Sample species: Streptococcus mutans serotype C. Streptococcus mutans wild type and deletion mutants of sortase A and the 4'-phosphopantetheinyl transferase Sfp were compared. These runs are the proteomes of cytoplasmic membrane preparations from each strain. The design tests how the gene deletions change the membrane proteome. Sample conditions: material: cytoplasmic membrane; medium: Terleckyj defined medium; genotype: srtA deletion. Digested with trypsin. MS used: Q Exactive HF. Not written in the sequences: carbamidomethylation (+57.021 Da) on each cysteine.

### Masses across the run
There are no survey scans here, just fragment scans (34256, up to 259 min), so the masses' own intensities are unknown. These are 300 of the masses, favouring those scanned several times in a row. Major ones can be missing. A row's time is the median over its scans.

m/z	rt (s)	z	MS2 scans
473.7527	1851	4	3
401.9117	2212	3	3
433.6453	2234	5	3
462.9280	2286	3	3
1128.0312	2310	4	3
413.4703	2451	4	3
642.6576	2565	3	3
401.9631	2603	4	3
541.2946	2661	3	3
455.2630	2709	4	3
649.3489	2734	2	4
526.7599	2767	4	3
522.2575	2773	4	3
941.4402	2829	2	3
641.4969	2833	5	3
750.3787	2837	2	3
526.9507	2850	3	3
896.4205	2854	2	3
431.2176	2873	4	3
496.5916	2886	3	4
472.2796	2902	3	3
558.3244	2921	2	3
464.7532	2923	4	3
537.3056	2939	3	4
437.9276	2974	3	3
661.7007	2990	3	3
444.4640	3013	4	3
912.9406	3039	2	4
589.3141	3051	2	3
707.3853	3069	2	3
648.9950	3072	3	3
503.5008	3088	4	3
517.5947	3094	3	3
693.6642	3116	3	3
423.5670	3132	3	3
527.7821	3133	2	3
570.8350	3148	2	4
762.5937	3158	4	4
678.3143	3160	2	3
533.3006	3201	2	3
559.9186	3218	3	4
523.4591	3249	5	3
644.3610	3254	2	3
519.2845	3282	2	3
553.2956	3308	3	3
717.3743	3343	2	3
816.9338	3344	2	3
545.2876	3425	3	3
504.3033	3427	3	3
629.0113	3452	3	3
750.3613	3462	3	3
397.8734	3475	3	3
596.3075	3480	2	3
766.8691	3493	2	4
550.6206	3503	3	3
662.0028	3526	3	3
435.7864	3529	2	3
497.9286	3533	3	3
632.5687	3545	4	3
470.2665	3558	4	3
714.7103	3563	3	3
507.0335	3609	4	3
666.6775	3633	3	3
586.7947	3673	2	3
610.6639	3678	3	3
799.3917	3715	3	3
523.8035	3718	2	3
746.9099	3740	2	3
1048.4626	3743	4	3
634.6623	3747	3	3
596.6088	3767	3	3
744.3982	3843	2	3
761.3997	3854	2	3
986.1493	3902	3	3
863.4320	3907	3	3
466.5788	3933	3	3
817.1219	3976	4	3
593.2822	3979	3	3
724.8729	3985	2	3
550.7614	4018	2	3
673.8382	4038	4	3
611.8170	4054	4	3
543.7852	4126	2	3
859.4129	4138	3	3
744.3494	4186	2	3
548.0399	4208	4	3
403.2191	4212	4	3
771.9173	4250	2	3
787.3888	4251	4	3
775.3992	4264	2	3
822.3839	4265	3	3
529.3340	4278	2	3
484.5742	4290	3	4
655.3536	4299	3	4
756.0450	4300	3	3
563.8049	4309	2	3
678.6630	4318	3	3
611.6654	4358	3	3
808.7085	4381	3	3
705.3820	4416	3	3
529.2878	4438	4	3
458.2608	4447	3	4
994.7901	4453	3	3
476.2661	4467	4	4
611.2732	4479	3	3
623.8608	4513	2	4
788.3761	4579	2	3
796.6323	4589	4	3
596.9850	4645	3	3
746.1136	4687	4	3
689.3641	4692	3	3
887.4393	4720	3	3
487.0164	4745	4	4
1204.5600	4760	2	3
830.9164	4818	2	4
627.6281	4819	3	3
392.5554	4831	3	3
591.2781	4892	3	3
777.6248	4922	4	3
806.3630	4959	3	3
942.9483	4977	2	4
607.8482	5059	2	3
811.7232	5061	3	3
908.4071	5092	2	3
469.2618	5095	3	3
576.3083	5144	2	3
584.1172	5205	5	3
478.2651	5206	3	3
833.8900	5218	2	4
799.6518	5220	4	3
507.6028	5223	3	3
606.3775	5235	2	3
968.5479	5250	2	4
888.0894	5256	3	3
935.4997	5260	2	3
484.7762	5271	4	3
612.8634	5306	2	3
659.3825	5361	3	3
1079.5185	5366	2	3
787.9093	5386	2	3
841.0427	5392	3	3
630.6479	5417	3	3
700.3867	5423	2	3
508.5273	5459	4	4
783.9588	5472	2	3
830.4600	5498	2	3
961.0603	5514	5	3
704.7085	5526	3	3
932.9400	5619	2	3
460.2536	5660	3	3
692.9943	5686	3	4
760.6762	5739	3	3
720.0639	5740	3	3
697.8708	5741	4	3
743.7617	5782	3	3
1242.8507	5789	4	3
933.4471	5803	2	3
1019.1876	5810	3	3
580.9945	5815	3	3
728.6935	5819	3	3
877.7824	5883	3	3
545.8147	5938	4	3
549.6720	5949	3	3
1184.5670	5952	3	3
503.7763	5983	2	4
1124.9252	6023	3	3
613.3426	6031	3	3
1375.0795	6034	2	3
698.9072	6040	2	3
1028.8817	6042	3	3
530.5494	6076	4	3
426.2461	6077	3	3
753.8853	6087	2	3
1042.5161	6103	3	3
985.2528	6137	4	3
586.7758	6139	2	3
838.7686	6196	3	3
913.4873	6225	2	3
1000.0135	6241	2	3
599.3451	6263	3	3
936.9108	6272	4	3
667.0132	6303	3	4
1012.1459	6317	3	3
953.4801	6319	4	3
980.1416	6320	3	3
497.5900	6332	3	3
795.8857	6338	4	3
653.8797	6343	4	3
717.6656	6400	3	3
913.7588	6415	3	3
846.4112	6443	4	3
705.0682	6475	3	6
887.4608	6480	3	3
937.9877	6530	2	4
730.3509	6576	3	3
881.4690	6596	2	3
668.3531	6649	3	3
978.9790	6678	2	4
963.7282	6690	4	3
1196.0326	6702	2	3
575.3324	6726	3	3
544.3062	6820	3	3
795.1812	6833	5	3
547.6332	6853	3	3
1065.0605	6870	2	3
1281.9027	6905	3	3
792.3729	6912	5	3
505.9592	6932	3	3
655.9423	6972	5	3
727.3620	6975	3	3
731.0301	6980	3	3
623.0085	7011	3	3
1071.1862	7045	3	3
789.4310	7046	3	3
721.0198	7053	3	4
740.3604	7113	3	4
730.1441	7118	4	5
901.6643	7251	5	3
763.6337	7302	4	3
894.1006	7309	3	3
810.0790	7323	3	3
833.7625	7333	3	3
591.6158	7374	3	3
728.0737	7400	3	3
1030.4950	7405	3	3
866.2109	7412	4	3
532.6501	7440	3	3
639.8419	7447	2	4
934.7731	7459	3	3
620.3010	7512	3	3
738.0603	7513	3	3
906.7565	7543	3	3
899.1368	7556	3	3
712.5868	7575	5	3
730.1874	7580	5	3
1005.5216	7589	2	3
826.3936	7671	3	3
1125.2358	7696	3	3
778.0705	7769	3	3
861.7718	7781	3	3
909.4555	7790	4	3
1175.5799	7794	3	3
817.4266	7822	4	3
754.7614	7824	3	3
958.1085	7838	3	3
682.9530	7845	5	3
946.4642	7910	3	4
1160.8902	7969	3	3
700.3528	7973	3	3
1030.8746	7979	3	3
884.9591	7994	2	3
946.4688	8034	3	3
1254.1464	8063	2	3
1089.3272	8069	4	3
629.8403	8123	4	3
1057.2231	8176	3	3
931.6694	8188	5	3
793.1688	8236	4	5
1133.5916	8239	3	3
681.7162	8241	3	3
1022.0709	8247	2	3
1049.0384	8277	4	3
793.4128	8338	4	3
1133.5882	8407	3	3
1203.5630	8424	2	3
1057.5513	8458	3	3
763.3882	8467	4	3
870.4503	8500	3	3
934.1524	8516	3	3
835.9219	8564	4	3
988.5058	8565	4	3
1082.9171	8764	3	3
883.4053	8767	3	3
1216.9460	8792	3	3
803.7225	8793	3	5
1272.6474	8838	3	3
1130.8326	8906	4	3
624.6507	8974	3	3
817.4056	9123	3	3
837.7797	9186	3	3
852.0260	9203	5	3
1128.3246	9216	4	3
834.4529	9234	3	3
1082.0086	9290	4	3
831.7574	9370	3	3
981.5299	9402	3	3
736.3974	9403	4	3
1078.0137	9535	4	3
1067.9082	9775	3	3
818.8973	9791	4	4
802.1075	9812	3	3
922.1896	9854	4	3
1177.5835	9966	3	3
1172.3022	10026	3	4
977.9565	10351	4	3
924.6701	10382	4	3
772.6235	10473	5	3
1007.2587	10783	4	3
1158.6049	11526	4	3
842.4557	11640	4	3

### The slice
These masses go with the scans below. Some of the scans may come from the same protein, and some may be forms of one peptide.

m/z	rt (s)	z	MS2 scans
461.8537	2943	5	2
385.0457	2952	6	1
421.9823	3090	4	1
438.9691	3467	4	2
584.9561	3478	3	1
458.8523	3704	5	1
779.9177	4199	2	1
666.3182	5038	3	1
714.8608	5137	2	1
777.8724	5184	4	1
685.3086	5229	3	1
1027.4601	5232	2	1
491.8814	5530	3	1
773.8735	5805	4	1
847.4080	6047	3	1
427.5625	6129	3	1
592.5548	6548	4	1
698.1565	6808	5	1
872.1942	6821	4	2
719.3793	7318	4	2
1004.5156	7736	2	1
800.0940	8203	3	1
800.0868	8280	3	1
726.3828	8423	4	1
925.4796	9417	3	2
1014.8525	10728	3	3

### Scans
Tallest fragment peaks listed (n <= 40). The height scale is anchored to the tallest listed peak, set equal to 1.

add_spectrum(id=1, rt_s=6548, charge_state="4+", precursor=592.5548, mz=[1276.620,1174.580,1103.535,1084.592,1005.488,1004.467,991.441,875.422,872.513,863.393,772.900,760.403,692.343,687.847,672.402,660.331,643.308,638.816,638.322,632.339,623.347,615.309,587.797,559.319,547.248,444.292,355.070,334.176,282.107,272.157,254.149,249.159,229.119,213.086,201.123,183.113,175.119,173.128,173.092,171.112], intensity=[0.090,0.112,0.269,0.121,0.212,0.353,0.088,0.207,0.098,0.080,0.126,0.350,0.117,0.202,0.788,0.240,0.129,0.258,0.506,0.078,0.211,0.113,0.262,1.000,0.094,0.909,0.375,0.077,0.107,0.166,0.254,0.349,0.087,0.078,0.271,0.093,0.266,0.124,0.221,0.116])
Likeliest peptide: IRSFNQEEVIELAQAYSGRR picked at isotope +1, uncertain; or IRSFNQEEVIELAQ(deam)AYSGRR, outside chance
Deamidation and a 13C precursor both add about 1 Da.
Source protein: Cystathionine beta-lyase (SMU_1475c, Q8DT89), if the peptide is right
Assignments (first sequence): 175.119 y1, 638.322 y5, 632.339 y11^2, 1005.488 y17^2, 875.422 b7, 1004.467 b8, 1103.535 b9, 692.343 y6-17, 623.347 y11-18^2, 587.797 parent-18^4

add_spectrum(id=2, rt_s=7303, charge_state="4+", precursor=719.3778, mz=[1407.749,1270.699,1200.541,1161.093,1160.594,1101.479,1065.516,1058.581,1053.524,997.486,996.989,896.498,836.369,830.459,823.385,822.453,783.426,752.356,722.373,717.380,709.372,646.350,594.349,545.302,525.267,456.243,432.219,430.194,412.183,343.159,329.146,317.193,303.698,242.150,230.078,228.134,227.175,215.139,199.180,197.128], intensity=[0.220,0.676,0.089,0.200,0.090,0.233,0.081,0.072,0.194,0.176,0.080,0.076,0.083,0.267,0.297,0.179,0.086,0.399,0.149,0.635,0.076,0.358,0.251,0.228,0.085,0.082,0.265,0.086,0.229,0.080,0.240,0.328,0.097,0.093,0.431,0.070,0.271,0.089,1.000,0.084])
Likeliest peptide: LINDVTIIDDFAHHPTEIIATLDAAR, secure
Source protein: UDP-N-acetylmuramate--L-alanine ligase (murC, Q8DSP4)
Assignments: 317.193 y3, 432.219 y4, 545.302 y5, 646.350 y6, 717.380 y7, 830.459 y8, 1270.699 y12, 1407.749 y13, 996.989 y18^2, 1053.524 y19^2, 1160.594 y21^2, 227.175 b2, 456.243 b4, 199.180 a2, 197.128 int. TI-18, 215.139 int. TI, 228.134 int. IN, 230.078 int. ND, 329.146 int. NDV, 343.159 int. IND, 430.194 int. NDVT, 997.486 y18^2 isotope, 1161.093 y21^2 isotope

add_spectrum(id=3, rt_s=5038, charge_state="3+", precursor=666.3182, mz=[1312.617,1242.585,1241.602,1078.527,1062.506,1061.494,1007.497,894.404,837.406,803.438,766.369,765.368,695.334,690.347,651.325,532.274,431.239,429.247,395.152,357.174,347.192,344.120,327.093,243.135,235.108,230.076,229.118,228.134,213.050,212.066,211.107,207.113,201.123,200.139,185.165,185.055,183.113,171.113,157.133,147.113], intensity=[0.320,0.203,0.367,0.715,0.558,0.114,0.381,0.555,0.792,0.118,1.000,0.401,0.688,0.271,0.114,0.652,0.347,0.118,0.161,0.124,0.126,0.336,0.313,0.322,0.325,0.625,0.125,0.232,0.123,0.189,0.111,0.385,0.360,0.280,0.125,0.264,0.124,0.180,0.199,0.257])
Likeliest peptide: DNNIEVAYALENGYHFK, secure
Source protein: UDP-N-acetylmuramate--L-alanine ligase (murC, Q8DSP4)
Assignments: 147.113 y1, 431.239 y3, 651.325 y5, 765.368 y6, 894.404 y7, 1007.497 y8, 1078.527 y9, 1241.602 y10, 1312.617 y11, 230.076 b2, 344.120 b3, 1061.494 y9-17, 212.066 b2-18, 213.050 b2-17, 327.093 b3-17, 357.174 int. NIE
Probable second peptide in the scan: IGYNLELSGDVAAYGQAEK (3+), giving 171.113 b2, 347.192 y3, 532.274 y5, 690.347 b6, 695.334 y6, 766.369 y7, 837.406 y8, 1062.506 b10

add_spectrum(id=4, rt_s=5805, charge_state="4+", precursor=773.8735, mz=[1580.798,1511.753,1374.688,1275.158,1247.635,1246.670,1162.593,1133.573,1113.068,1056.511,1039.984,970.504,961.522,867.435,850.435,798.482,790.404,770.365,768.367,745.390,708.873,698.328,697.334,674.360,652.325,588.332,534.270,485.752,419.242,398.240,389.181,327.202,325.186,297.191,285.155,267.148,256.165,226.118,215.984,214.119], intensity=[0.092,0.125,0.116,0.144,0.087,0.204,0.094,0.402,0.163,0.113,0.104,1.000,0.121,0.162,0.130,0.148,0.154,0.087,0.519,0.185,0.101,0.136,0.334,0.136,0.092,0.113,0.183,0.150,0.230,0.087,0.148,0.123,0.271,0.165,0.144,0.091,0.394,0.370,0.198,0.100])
Likeliest peptide: KLTSSAPIYYYGFKDNDDFVAYDIMR, probable
Source protein: UDP-N-acetylmuramate--L-alanine ligase (murC, Q8DSP4)
Assignments: 419.242 y3, 534.270 y4, 697.334 y5, 768.367 y6, 867.435 y7, 588.332 b6, 961.522 b9, 1039.984 b18^2
Probable second peptide in the scan: AAIAAFPGAVLEDDIKHQIYPQAANAVGSR (4+), giving 256.165 b3, 327.202 b4, 398.240 b5, 674.360 y7, 745.390 y8, 970.504 y10

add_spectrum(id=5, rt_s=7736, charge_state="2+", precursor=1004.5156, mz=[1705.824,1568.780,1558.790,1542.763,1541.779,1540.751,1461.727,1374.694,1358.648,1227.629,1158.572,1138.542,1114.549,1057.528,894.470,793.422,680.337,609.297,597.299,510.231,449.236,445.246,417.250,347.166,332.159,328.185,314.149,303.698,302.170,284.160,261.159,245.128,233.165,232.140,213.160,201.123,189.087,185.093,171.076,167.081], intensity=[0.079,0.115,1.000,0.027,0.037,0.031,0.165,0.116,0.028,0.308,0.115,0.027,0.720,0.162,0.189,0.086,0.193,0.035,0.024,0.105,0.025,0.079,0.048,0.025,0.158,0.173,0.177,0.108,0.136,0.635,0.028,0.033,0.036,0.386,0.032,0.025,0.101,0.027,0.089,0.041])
Likeliest peptide: STIFPSFIGYTIAVYDGR picked at isotope +1, probable
Source protein: Small ribosomal subunit protein uS19 (rpsS, A0AAX1K100)
Assignments: 232.140 y2, 347.166 y3, 510.231 y4, 609.297 y5, 680.337 y6, 793.422 y7, 894.470 y8, 1057.528 y9, 1114.549 y10, 1227.629 y11, 1374.694 y12, 1461.727 y13, 1558.790 y14, 1705.824 y15, 189.087 b2, 302.170 b3, 449.236 b4, 1540.751 y14-18, 1541.779 y14-17, 171.076 b2-18, 284.160 b3-18, 167.081 int. PS-18, 185.093 int. PS, 233.165 int. IF-28, 245.128 int. FP, 261.159 int. IF, 314.149 int. FPS-18, 332.159 int. FPS, 445.246 int. IFPS

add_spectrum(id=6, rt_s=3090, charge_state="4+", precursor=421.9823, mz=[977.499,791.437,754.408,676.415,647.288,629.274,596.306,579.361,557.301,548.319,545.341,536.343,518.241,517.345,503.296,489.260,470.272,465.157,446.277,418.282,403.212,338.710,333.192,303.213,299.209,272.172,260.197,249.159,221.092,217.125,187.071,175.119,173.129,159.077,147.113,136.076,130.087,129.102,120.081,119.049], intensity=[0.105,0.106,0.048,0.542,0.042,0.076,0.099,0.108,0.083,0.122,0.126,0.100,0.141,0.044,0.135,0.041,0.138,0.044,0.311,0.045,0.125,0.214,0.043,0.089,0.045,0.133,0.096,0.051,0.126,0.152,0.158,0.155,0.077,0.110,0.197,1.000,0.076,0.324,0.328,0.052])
Likeliest peptide: KGLFVYGEDPYLRK, secure
Source protein: UDP-N-acetylmuramate--L-alanine ligase (murC, Q8DSP4)
Assignments: 147.113 y1, 303.213 y2, 579.361 y4, 676.415 y5, 338.710 y5^2, 791.437 y6, 977.499 y8, 489.260 y8^2, 299.209 b3, 446.277 b4, 545.341 b5, 129.102 y1-18, 130.087 y1-17, 418.282 a4, 517.345 a5, 159.077 int. GE-28, 187.071 int. GE, 221.092 int. YG, 120.081 F immonium, 136.076 Y immonium

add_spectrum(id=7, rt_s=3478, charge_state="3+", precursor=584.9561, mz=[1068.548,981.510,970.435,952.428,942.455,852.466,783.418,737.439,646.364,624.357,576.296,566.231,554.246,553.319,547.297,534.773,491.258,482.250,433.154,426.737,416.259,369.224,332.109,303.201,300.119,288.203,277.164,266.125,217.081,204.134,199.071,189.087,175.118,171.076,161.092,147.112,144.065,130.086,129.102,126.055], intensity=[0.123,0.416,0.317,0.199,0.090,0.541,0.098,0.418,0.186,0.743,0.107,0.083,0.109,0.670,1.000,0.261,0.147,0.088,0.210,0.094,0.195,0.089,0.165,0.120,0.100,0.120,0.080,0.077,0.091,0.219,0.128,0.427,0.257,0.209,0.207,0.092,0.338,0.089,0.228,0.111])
Likeliest peptide: HGQNELGSFHVPAFGR, probable
Source protein: UDP-N-acetylmuramate--L-alanine ligase (murC, Q8DSP4)
Assignments: 175.118 y1, 547.297 y5, 646.364 y6, 783.418 y7, 566.231 b5, 970.435 b9, 554.246 b10^2, 952.428 b9-18

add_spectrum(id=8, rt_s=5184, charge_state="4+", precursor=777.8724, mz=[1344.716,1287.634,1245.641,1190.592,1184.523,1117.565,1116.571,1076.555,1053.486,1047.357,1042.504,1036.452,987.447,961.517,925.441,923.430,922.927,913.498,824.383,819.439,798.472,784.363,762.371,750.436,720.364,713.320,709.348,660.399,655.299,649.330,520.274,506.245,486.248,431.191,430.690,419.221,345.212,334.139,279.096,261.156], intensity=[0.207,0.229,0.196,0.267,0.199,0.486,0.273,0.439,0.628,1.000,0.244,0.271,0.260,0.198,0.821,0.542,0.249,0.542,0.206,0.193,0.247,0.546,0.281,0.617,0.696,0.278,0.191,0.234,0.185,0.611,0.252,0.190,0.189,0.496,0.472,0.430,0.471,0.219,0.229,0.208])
Likeliest peptide: ANKGNKDVVDVFEATTAYMQYNQTGTNK picked at isotope +1, probable
Source protein: Oligopeptide ABC transporter, substrate-binding protein OppA (oppA, Q8DW25)
Assignments: 261.156 y2, 419.221 y4, 520.274 y5, 762.371 y7, 925.441 y8, 1053.486 y9, 1184.523 y10, 1036.452 y9-17

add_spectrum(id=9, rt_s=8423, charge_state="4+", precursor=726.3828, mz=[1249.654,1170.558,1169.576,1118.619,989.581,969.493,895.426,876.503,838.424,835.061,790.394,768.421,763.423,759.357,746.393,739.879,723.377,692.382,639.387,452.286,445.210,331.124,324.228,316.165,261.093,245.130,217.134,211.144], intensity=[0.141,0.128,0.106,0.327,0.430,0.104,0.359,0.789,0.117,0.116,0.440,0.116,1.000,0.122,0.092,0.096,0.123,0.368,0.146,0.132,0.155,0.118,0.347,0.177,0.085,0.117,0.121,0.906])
Likeliest peptide: AGIPILPFAESNITNDMEIIAGNAFRK, probable
Source protein: UDP-N-acetylmuramate--L-alanine ligase (murC, Q8DSP4)
Assignments: 692.382 y6, 763.423 y7, 876.503 y8, 989.581 y9, 1118.619 y10, 1249.654 y11, 739.879 y13^2, 790.394 y14^2, 1169.576 y21^2, 452.286 b5, 217.134 y3-17^2, 746.393 y7-17, 838.424 y15-17^2, 211.144 int. IP, 245.130 int. PF, 316.165 int. PFA, 324.228 int. IPI, 331.124 int. ESN, 445.210 int. PFAE, 639.387 int. PILPFA

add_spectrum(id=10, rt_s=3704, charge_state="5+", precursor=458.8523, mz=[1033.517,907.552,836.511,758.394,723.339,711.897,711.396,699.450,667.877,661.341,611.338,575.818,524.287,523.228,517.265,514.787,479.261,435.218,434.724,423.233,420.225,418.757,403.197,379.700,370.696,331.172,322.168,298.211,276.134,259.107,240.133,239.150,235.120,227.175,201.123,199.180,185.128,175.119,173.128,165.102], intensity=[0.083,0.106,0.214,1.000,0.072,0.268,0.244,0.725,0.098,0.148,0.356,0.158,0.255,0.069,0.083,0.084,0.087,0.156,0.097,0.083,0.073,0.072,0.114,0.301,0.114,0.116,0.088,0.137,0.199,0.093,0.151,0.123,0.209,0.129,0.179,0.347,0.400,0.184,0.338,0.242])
Likeliest peptide: QKYPSKEIVAIFQPHTFTR, probable
Source protein: UDP-N-acetylmuramate--L-alanine ligase (murC, Q8DSP4)
Assignments: 175.119 y1, 423.233 y3, 524.287 y4, 661.341 y5, 331.172 y5^2, 758.394 y6, 379.700 y6^2, 1033.517 y8, 517.265 y8^2, 420.225 b3, 322.168 y5-18^2, 370.696 y6-18^2, 434.724 y7-18^2, 435.218 y7-17^2, 239.150 b2-18, 240.133 b2-17, 403.197 b3-17, 479.261 b8-17^2, 185.128 int. AI, 235.120 int. PH, 276.134 int. FQ

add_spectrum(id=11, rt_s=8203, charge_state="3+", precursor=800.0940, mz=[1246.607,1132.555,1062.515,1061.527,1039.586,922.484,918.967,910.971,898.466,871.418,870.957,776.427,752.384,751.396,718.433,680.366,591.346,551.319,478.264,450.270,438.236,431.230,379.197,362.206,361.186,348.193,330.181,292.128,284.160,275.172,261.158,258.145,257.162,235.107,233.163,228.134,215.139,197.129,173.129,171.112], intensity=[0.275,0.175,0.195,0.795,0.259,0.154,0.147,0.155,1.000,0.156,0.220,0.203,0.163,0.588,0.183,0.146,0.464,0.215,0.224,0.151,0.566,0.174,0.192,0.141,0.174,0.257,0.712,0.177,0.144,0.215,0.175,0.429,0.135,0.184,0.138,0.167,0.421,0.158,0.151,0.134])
Likeliest peptide: LSFITPPPSVINAYFAELYQK, secure
Source protein: Cystathionine beta-lyase (SMU_1475c, Q8DT89)
Assignments: 275.172 y2, 438.236 y3, 551.319 y4, 680.366 y5, 751.396 y6, 898.466 y7, 1061.527 y8, 1132.555 y9, 1246.607 y10, 918.967 y16^2, 348.193 b3, 1039.586 b10, 257.162 y2-18, 258.145 y2-17, 330.181 b3-18, 173.129 a2, 197.129 int. IT-18, 215.139 int. IT, 228.134 int. IN, 233.163 int. FI-28, 235.107 int. SF, 261.158 int. FI, 284.160 int. PSV, 292.128 int. YQ, 362.206 int. FIT, 379.197 int. PPPS, 478.264 int. PPPSV, 591.346 int. PPPSVI

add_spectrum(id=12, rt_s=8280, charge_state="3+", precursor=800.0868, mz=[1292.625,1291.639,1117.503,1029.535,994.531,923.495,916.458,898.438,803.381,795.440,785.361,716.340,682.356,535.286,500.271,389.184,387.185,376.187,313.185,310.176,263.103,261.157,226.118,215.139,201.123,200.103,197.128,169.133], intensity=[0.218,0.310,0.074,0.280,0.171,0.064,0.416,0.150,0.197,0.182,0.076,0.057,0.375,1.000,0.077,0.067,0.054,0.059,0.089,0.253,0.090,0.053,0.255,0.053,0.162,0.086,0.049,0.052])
Likeliest peptide: KEEITDSLLFDLAQIFPQYK, secure
Source protein: Cystathionine beta-lyase (SMU_1475c, Q8DT89)
Assignments: 310.176 y2, 535.286 y4, 682.356 y5, 795.440 y6, 923.495 y7, 994.531 y8, 387.185 b3, 500.271 b4, 716.340 b6, 803.381 b7, 916.458 b8, 1029.535 b9, 1291.639 b11, 785.361 b7-18, 898.438 b8-18, 197.128 int. IT-18, 200.103 int. AQ, 201.123 int. SL, 215.139 int. IT, 226.118 int. PQ, 261.157 int. LF, 263.103 int. FD, 313.185 int. LAQ, 376.187 int. LFD, 389.184 int. PQY

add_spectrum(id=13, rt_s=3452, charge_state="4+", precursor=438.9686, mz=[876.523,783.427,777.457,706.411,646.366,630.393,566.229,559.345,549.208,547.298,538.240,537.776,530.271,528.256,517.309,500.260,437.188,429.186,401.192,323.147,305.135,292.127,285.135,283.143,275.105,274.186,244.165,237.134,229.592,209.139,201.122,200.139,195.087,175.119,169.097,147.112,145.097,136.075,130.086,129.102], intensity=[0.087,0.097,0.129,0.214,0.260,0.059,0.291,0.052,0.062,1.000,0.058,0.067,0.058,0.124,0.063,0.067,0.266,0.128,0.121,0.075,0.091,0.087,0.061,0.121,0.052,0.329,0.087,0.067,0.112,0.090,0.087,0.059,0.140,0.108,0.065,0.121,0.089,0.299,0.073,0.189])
The same neutral mass as scan 7, at another charge and at about the same time. The peaks in common include scan 7's b5, y1, y5, y6 and y7.
Likeliest peptide: HGQNELGSFHVPAFGR, secure
Source protein: UDP-N-acetylmuramate--L-alanine ligase (murC, Q8DSP4)
Assignments: 175.119 y1, 547.298 y5, 646.366 y6, 783.427 y7, 537.776 y10^2, 195.087 b2, 323.147 b3, 437.188 b4, 566.229 b5, 530.271 y5-17, 500.260 y9-18^2, 305.135 b3-18, 549.208 b5-17, 275.105 b5-17^2, 169.097 int. PA, 209.139 int. HV-28, 237.134 int. HV, 285.135 int. FH, 292.127 int. GSF, 429.186 int. GSFH

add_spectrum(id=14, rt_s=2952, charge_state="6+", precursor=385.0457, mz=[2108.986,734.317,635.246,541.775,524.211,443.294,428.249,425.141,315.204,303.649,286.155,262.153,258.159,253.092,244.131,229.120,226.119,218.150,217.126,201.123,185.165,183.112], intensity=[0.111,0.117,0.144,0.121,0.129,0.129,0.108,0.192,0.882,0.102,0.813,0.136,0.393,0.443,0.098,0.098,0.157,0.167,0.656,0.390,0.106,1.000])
Likeliest peptide: EVDHGDVKVEDLADKIVKPAK, uncertain
Source protein: UDP-N-acetylmuramate--L-alanine ligase (murC, Q8DSP4), if the peptide is right
Assignments: 218.150 y2, 315.204 y3, 443.294 y4, 229.120 b2, 635.246 b6-18, 734.317 b7-18, 201.123 a2, 425.141 int. DHGD, 428.249 int. LADK

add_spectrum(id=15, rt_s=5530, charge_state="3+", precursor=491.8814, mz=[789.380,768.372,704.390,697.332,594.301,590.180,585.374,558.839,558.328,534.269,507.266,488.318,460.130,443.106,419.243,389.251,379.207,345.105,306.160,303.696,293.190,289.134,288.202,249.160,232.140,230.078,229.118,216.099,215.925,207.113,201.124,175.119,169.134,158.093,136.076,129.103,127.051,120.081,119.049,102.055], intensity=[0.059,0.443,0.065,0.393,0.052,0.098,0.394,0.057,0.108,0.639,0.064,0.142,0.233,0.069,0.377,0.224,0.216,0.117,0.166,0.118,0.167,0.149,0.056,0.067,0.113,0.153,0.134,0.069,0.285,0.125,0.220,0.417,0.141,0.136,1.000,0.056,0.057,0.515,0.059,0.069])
Against scan 4, the neutral mass is about 1618.84 Da lighter. Recurring here: scan 4's y3, y4, y5 and y6.
Likeliest peptide: DNDDFVAYDIMR, secure
Source protein: UDP-N-acetylmuramate--L-alanine ligase (murC, Q8DSP4)
Assignments: 175.119 y1, 306.160 y2, 419.243 y3, 534.269 y4, 697.332 y5, 768.372 y6, 230.078 b2, 345.105 b3, 460.130 b4, 158.093 y1-17, 289.134 y2-17, 443.106 b4-17, 201.124 int. DI-28, 229.118 int. DI, 120.081 F immonium, 136.076 Y immonium

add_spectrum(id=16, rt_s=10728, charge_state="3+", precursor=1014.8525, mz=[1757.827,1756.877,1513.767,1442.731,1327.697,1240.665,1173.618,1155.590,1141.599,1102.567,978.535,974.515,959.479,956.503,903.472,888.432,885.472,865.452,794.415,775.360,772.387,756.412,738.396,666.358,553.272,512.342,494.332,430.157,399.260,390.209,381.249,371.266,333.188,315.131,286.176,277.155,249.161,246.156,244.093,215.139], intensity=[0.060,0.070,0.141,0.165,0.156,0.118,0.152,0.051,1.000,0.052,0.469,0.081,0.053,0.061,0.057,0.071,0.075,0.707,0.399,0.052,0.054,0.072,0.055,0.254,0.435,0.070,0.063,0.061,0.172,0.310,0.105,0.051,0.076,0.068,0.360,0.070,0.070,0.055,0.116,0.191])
Likeliest peptide: TIALLDEFAQALNEADSVYLAQIYGSAR, secure
Source protein: UDP-N-acetylmuramate--L-alanine ligase (murC, Q8DSP4)
Assignments: 246.156 y2, 333.188 y3, 390.209 y4, 553.272 y5, 666.358 y6, 794.415 y7, 865.452 y8, 978.535 y9, 1141.599 y10, 1240.665 y11, 1327.697 y12, 1442.731 y13, 1513.767 y14, 215.139 b2, 286.176 b3, 399.260 b4, 512.342 b5, 756.412 b7, 974.515 b9, 1102.567 b10, 1173.618 b11, 381.249 b4-18, 494.332 b5-18, 738.396 b7-18, 885.472 b8-18, 956.503 b9-18, 371.266 a4, 244.093 int. NE, 249.161 int. YL-28, 277.155 int. YL, 315.131 int. NEA, 430.157 int. NEAD

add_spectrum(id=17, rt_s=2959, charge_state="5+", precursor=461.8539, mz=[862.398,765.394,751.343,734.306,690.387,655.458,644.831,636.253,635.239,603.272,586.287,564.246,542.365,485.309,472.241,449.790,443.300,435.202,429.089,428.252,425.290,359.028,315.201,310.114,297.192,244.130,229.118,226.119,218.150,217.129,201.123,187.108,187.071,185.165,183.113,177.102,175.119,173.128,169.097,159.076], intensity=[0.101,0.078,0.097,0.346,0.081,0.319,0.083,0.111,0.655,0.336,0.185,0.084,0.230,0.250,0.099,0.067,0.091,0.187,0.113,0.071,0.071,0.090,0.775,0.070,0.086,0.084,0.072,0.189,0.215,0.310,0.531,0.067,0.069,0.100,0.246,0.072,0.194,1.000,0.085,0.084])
Likeliest peptide: EVDHGDVKVEDLADKIVKPAK, probable
Source protein: UDP-N-acetylmuramate--L-alanine ligase (murC, Q8DSP4)
Assignments: 218.150 y2, 315.201 y3, 443.300 y4, 542.365 y5, 449.790 y8^2, 485.309 y9^2, 229.118 b2, 297.192 y3-18, 425.290 y4-18, 635.239 b6-18, 734.306 b7-18, 862.398 b8-18, 603.272 b11-18^2, 201.123 a2, 159.076 int. AD-28, 169.097 int. PA, 187.071 int. AD, 244.130 int. DK, 310.114 int. DHG, 428.252 int. LADK, 472.241 int. KVED

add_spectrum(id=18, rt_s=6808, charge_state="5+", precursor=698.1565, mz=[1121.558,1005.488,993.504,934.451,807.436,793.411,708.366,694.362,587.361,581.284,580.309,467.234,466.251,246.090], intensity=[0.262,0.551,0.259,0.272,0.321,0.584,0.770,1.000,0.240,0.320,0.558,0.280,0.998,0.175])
Likeliest peptide: VITVDNVSPLLDHHNAVYVFMGAGDIQLYER picked at isotope +1, uncertain
Source protein: UDP-N-acetylmuramate--L-alanine ligase (murC, Q8DSP4), if the peptide is right
Assignments: 467.234 y3, 580.309 y4, 708.366 y5, 993.504 y8, 1121.558 y10, 694.362 parent-18^5

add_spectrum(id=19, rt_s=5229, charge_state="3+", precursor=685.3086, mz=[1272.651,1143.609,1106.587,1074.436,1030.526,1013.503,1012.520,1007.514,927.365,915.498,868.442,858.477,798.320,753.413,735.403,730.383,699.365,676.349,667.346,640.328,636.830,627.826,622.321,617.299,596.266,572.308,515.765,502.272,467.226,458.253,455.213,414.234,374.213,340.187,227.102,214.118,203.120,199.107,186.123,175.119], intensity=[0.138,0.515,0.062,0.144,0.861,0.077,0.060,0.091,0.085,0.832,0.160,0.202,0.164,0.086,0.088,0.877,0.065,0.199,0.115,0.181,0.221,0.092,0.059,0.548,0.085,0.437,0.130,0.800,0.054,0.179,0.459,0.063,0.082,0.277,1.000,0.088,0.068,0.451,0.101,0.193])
Likeliest peptide: GLANSQYFVFESDEYER, probable
Source protein: UDP-N-acetylmuramate--L-alanine ligase (murC, Q8DSP4)
Assignments: 175.119 y1, 467.226 y3, 596.266 y4, 798.320 y6, 927.365 y7, 1074.436 y8

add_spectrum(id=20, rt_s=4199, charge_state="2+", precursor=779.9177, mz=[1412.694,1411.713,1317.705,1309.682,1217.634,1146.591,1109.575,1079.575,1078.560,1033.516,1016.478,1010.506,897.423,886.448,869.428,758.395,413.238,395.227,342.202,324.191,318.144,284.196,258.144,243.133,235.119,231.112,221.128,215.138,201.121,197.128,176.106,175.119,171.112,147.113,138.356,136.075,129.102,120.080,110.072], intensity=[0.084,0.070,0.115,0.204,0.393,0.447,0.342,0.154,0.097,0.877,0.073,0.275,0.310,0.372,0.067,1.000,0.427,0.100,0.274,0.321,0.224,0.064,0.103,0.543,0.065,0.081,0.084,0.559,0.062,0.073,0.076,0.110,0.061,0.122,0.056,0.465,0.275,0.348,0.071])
Relative to scan 10, this peptide measures about 731.40 Da lighter. Recurring here: scan 10's y1, y6 and y8.
Likeliest peptide: EIVAIFQPHTFTR, probable
Source protein: UDP-N-acetylmuramate--L-alanine ligase (murC, Q8DSP4)
Assignments: 175.119 y1, 758.395 y6, 886.448 y7, 1033.516 y8, 1146.591 y9, 1217.634 y10, 243.133 b2, 342.202 b3, 413.238 b4, 869.428 y7-17, 324.191 b3-18, 395.227 b4-18, 215.138 a2, 171.112 int. VA, 235.119 int. PH, 284.196 int. IVA, 110.072 H immonium, 120.080 F immonium

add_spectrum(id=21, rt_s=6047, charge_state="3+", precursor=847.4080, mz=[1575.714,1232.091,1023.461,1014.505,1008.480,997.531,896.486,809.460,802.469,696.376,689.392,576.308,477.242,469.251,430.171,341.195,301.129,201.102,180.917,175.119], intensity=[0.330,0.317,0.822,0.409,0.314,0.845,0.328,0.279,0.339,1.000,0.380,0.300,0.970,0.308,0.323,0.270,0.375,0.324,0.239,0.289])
Likeliest peptide: YHEFLGEFMNQFTSLGVAGAHGK, probable
Source protein: UDP-N-acetylmuramate--L-alanine ligase (murC, Q8DSP4)
Assignments: 341.195 y3, 469.251 y5, 696.376 y8, 809.460 y9, 896.486 y10, 997.531 y11, 301.129 b2, 430.171 b3, 1023.461 b8

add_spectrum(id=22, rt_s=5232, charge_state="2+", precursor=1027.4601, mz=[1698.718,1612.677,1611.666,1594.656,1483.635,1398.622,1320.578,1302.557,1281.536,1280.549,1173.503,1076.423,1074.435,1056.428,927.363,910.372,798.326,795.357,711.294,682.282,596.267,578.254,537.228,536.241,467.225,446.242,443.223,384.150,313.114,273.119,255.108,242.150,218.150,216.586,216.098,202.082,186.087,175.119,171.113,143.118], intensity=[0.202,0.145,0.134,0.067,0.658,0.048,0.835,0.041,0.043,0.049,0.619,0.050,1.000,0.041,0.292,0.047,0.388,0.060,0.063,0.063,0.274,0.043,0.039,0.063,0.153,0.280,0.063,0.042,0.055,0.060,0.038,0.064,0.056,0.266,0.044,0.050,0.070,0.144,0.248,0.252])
The same neutral mass as scan 19, at another charge and at about the same time. Recurring here: that scan's y1, y3, y4, y6, y7 and y8.
Likeliest peptide: GLANSQYFVFESDEYER, secure
Source protein: UDP-N-acetylmuramate--L-alanine ligase (murC, Q8DSP4)
Assignments: 175.119 y1, 467.225 y3, 596.267 y4, 711.294 y5, 798.326 y6, 927.363 y7, 1074.435 y8, 1173.503 y9, 1320.578 y10, 1483.635 y11, 1698.718 y13, 171.113 b2, 242.150 b3, 443.223 b5, 578.254 y4-18, 1056.428 y8-18, 1302.557 y10-18, 1594.656 y12-17, 143.118 a2, 186.087 int. AN, 202.082 int. NS, 216.098 int. SQ, 255.108 int. ANS-18, 273.119 int. ANS

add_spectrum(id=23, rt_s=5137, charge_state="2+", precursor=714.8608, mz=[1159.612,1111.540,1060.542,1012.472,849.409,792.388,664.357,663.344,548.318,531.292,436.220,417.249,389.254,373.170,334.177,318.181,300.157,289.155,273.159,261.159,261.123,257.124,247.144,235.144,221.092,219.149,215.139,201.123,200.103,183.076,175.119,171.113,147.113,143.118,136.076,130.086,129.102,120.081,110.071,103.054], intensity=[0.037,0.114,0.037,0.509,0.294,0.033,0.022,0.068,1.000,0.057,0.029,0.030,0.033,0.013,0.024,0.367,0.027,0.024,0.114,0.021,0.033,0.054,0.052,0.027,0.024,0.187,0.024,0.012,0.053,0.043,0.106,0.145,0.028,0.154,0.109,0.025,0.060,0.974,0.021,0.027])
Likeliest peptide: GLFVYGEDPYLR, secure
Source protein: UDP-N-acetylmuramate--L-alanine ligase (murC, Q8DSP4)
Assignments: 175.119 y1, 548.318 y4, 663.344 y5, 792.388 y6, 849.409 y7, 1012.472 y8, 1111.540 y9, 171.113 b2, 318.181 b3, 417.249 b4, 531.292 y4-17, 143.118 a2, 389.254 a4, 219.149 int. FV-28, 221.092 int. YG, 247.144 int. FV, 261.123 int. PY, 261.159 int. LF, 120.081 F immonium, 136.076 Y immonium

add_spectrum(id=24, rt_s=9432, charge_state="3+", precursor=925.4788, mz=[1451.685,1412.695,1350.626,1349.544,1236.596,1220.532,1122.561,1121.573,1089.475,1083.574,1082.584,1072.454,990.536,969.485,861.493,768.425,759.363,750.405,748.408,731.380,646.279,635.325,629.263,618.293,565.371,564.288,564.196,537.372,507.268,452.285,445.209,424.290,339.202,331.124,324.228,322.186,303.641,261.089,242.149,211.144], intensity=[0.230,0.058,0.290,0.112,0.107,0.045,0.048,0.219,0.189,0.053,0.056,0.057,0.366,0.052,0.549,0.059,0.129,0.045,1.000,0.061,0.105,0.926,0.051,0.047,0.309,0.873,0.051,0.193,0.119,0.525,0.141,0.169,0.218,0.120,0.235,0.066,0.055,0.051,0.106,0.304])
Relative to scan 9, the neutral mass is about 128.09 Da lighter. The peaks in common include scan 9's b5. Moved by the same mass: scan 9's y6 to 564.288 (y5 here), y7 to 635.325 (y6 here), y8 to 748.408 (y7 here), y9 to 861.493 (y8 here), y10 to 990.536 (y9 here).
Likeliest peptide: AGIPILPFAESNITNDMEIIAGNAFR, secure
Source protein: UDP-N-acetylmuramate--L-alanine ligase (murC, Q8DSP4)
Assignments: 322.186 y2, 507.268 y4, 564.288 y5, 635.325 y6, 748.408 y7, 861.493 y8, 990.536 y9, 1121.573 y10, 1236.596 y11, 1451.685 y13, 242.149 b3, 339.202 b4, 452.285 b5, 565.371 b6, 618.293 y6-17, 731.380 y7-17, 424.290 a5, 537.372 a6, 211.144 int. IP, 261.089 int. ME, 324.228 int. IPI, 331.124 int. ESN, 445.209 int. PFAE, 646.279 int. PFAESN

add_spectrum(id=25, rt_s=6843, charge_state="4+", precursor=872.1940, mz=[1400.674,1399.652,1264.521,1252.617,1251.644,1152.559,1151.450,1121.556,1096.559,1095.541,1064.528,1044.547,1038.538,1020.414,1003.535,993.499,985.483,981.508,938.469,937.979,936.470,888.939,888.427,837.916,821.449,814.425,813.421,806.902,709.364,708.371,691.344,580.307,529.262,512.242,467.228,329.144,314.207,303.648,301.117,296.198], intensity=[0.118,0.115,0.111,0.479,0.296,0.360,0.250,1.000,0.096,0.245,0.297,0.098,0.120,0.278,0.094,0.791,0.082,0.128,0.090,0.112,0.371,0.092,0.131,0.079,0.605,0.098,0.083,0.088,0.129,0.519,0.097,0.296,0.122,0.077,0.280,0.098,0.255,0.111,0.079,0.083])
Likeliest peptide: VITVDNVSPLLDHHNAVYVFMGAGDIQLYER, probable
Source protein: UDP-N-acetylmuramate--L-alanine ligase (murC, Q8DSP4)
Assignments: 467.228 y3, 580.307 y4, 708.371 y5, 821.449 y6, 936.470 y7, 993.499 y8, 1064.528 y9, 1121.556 y10, 1252.617 y11, 1399.652 y12, 314.207 b3, 691.344 y5-17, 296.198 b3-18, 329.144 int. VDN
Probable second peptide in the scan: TPLADDEYDMIVVGGGPAGYYAAIR (3+), giving 813.421 y7, 981.508 y9, 1020.414 b9, 1038.538 y10, 1151.450 b10, 1251.644 y13

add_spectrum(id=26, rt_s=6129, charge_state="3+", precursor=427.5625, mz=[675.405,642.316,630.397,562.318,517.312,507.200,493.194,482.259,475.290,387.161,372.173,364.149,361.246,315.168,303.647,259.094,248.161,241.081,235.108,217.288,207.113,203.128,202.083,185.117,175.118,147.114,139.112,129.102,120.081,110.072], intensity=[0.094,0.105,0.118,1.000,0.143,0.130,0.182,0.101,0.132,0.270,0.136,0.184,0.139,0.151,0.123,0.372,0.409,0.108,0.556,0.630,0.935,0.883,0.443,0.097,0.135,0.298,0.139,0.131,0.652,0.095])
Likeliest peptide: SFEELLSNLTK, secure
Source protein: UDP-N-acetylmuramate--L-alanine ligase (murC, Q8DSP4)
Assignments: 147.114 y1, 248.161 y2, 361.246 y3, 475.290 y4, 562.318 y5, 675.405 y6, 235.108 b2, 364.149 b3, 493.194 b4, 129.102 y1-18, 207.113 a2, 202.083 int. SN, 241.081 int. EE-18, 259.094 int. EE, 315.168 int. LSN, 120.081 F immonium

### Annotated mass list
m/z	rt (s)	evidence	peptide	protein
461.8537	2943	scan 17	EVDHGDVKVEDLADKIVKPAK	murC
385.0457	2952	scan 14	EVDHGDVKVEDLADKIVKPAK (uncertain)	murC, if the peptide is right
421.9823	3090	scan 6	KGLFVYGEDPYLRK	murC
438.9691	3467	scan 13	HGQNELGSFHVPAFGR	murC
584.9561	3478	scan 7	HGQNELGSFHVPAFGR	murC
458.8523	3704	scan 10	QKYPSKEIVAIFQPHTFTR	murC
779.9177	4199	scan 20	EIVAIFQPHTFTR	murC
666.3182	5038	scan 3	DNNIEVAYALENGYHFK	murC
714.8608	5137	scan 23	GLFVYGEDPYLR	murC
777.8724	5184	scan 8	ANKGNKDVVDVFEATTAYMQYNQTGTNK picked at isotope +1	oppA
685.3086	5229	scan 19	GLANSQYFVFESDEYER	murC
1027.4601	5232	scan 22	GLANSQYFVFESDEYER	murC
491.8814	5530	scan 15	DNDDFVAYDIMR	murC
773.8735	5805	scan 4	KLTSSAPIYYYGFKDNDDFVAYDIMR	murC
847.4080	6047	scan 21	YHEFLGEFMNQFTSLGVAGAHGK	murC
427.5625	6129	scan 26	SFEELLSNLTK	murC
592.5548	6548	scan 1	IRSFNQEEVIELAQAYSGRR picked at isotope +1 (uncertain)	Cystathionine beta-lyase (Q8DT89), if the peptide is right
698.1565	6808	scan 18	VITVDNVSPLLDHHNAVYVFMGAGDIQLYER picked at isotope +1 (uncertain)	murC, if the peptide is right
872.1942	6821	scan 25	VITVDNVSPLLDHHNAVYVFMGAGDIQLYER	murC
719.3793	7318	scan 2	LINDVTIIDDFAHHPTEIIATLDAAR	murC
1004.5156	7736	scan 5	STIFPSFIGYTIAVYDGR picked at isotope +1	rpsS
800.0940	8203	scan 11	LSFITPPPSVINAYFAELYQK	Cystathionine beta-lyase (Q8DT89)
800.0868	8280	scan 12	KEEITDSLLFDLAQIFPQYK	Cystathionine beta-lyase (Q8DT89)
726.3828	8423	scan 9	AGIPILPFAESNITNDMEIIAGNAFRK	murC
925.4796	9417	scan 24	AGIPILPFAESNITNDMEIIAGNAFR	murC
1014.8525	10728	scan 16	TIALLDEFAQALNEADSVYLAQIYGSAR	murC

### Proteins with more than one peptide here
- Scans 2, 3, 4, 6, 7, 9, 10, 13, 15, 16, 17, 19, 20, 21, 22, 23, 24, 25 and 26: 17 peptides of UDP-N-acetylmuramate--L-alanine ligase (murC, Q8DSP4). These scans cover residues 56-99, 101-123, 151-167, 209-247, 258-273 and 314-449 of its 452 residues. Scans 14 and 18 may belong here too.
- Scans 11 and 12: 2 peptides of Cystathionine beta-lyase (SMU_1475c, Q8DT89). These scans cover residues 34-54 and 114-133 of its 211 residues. Scan 1 may belong here too.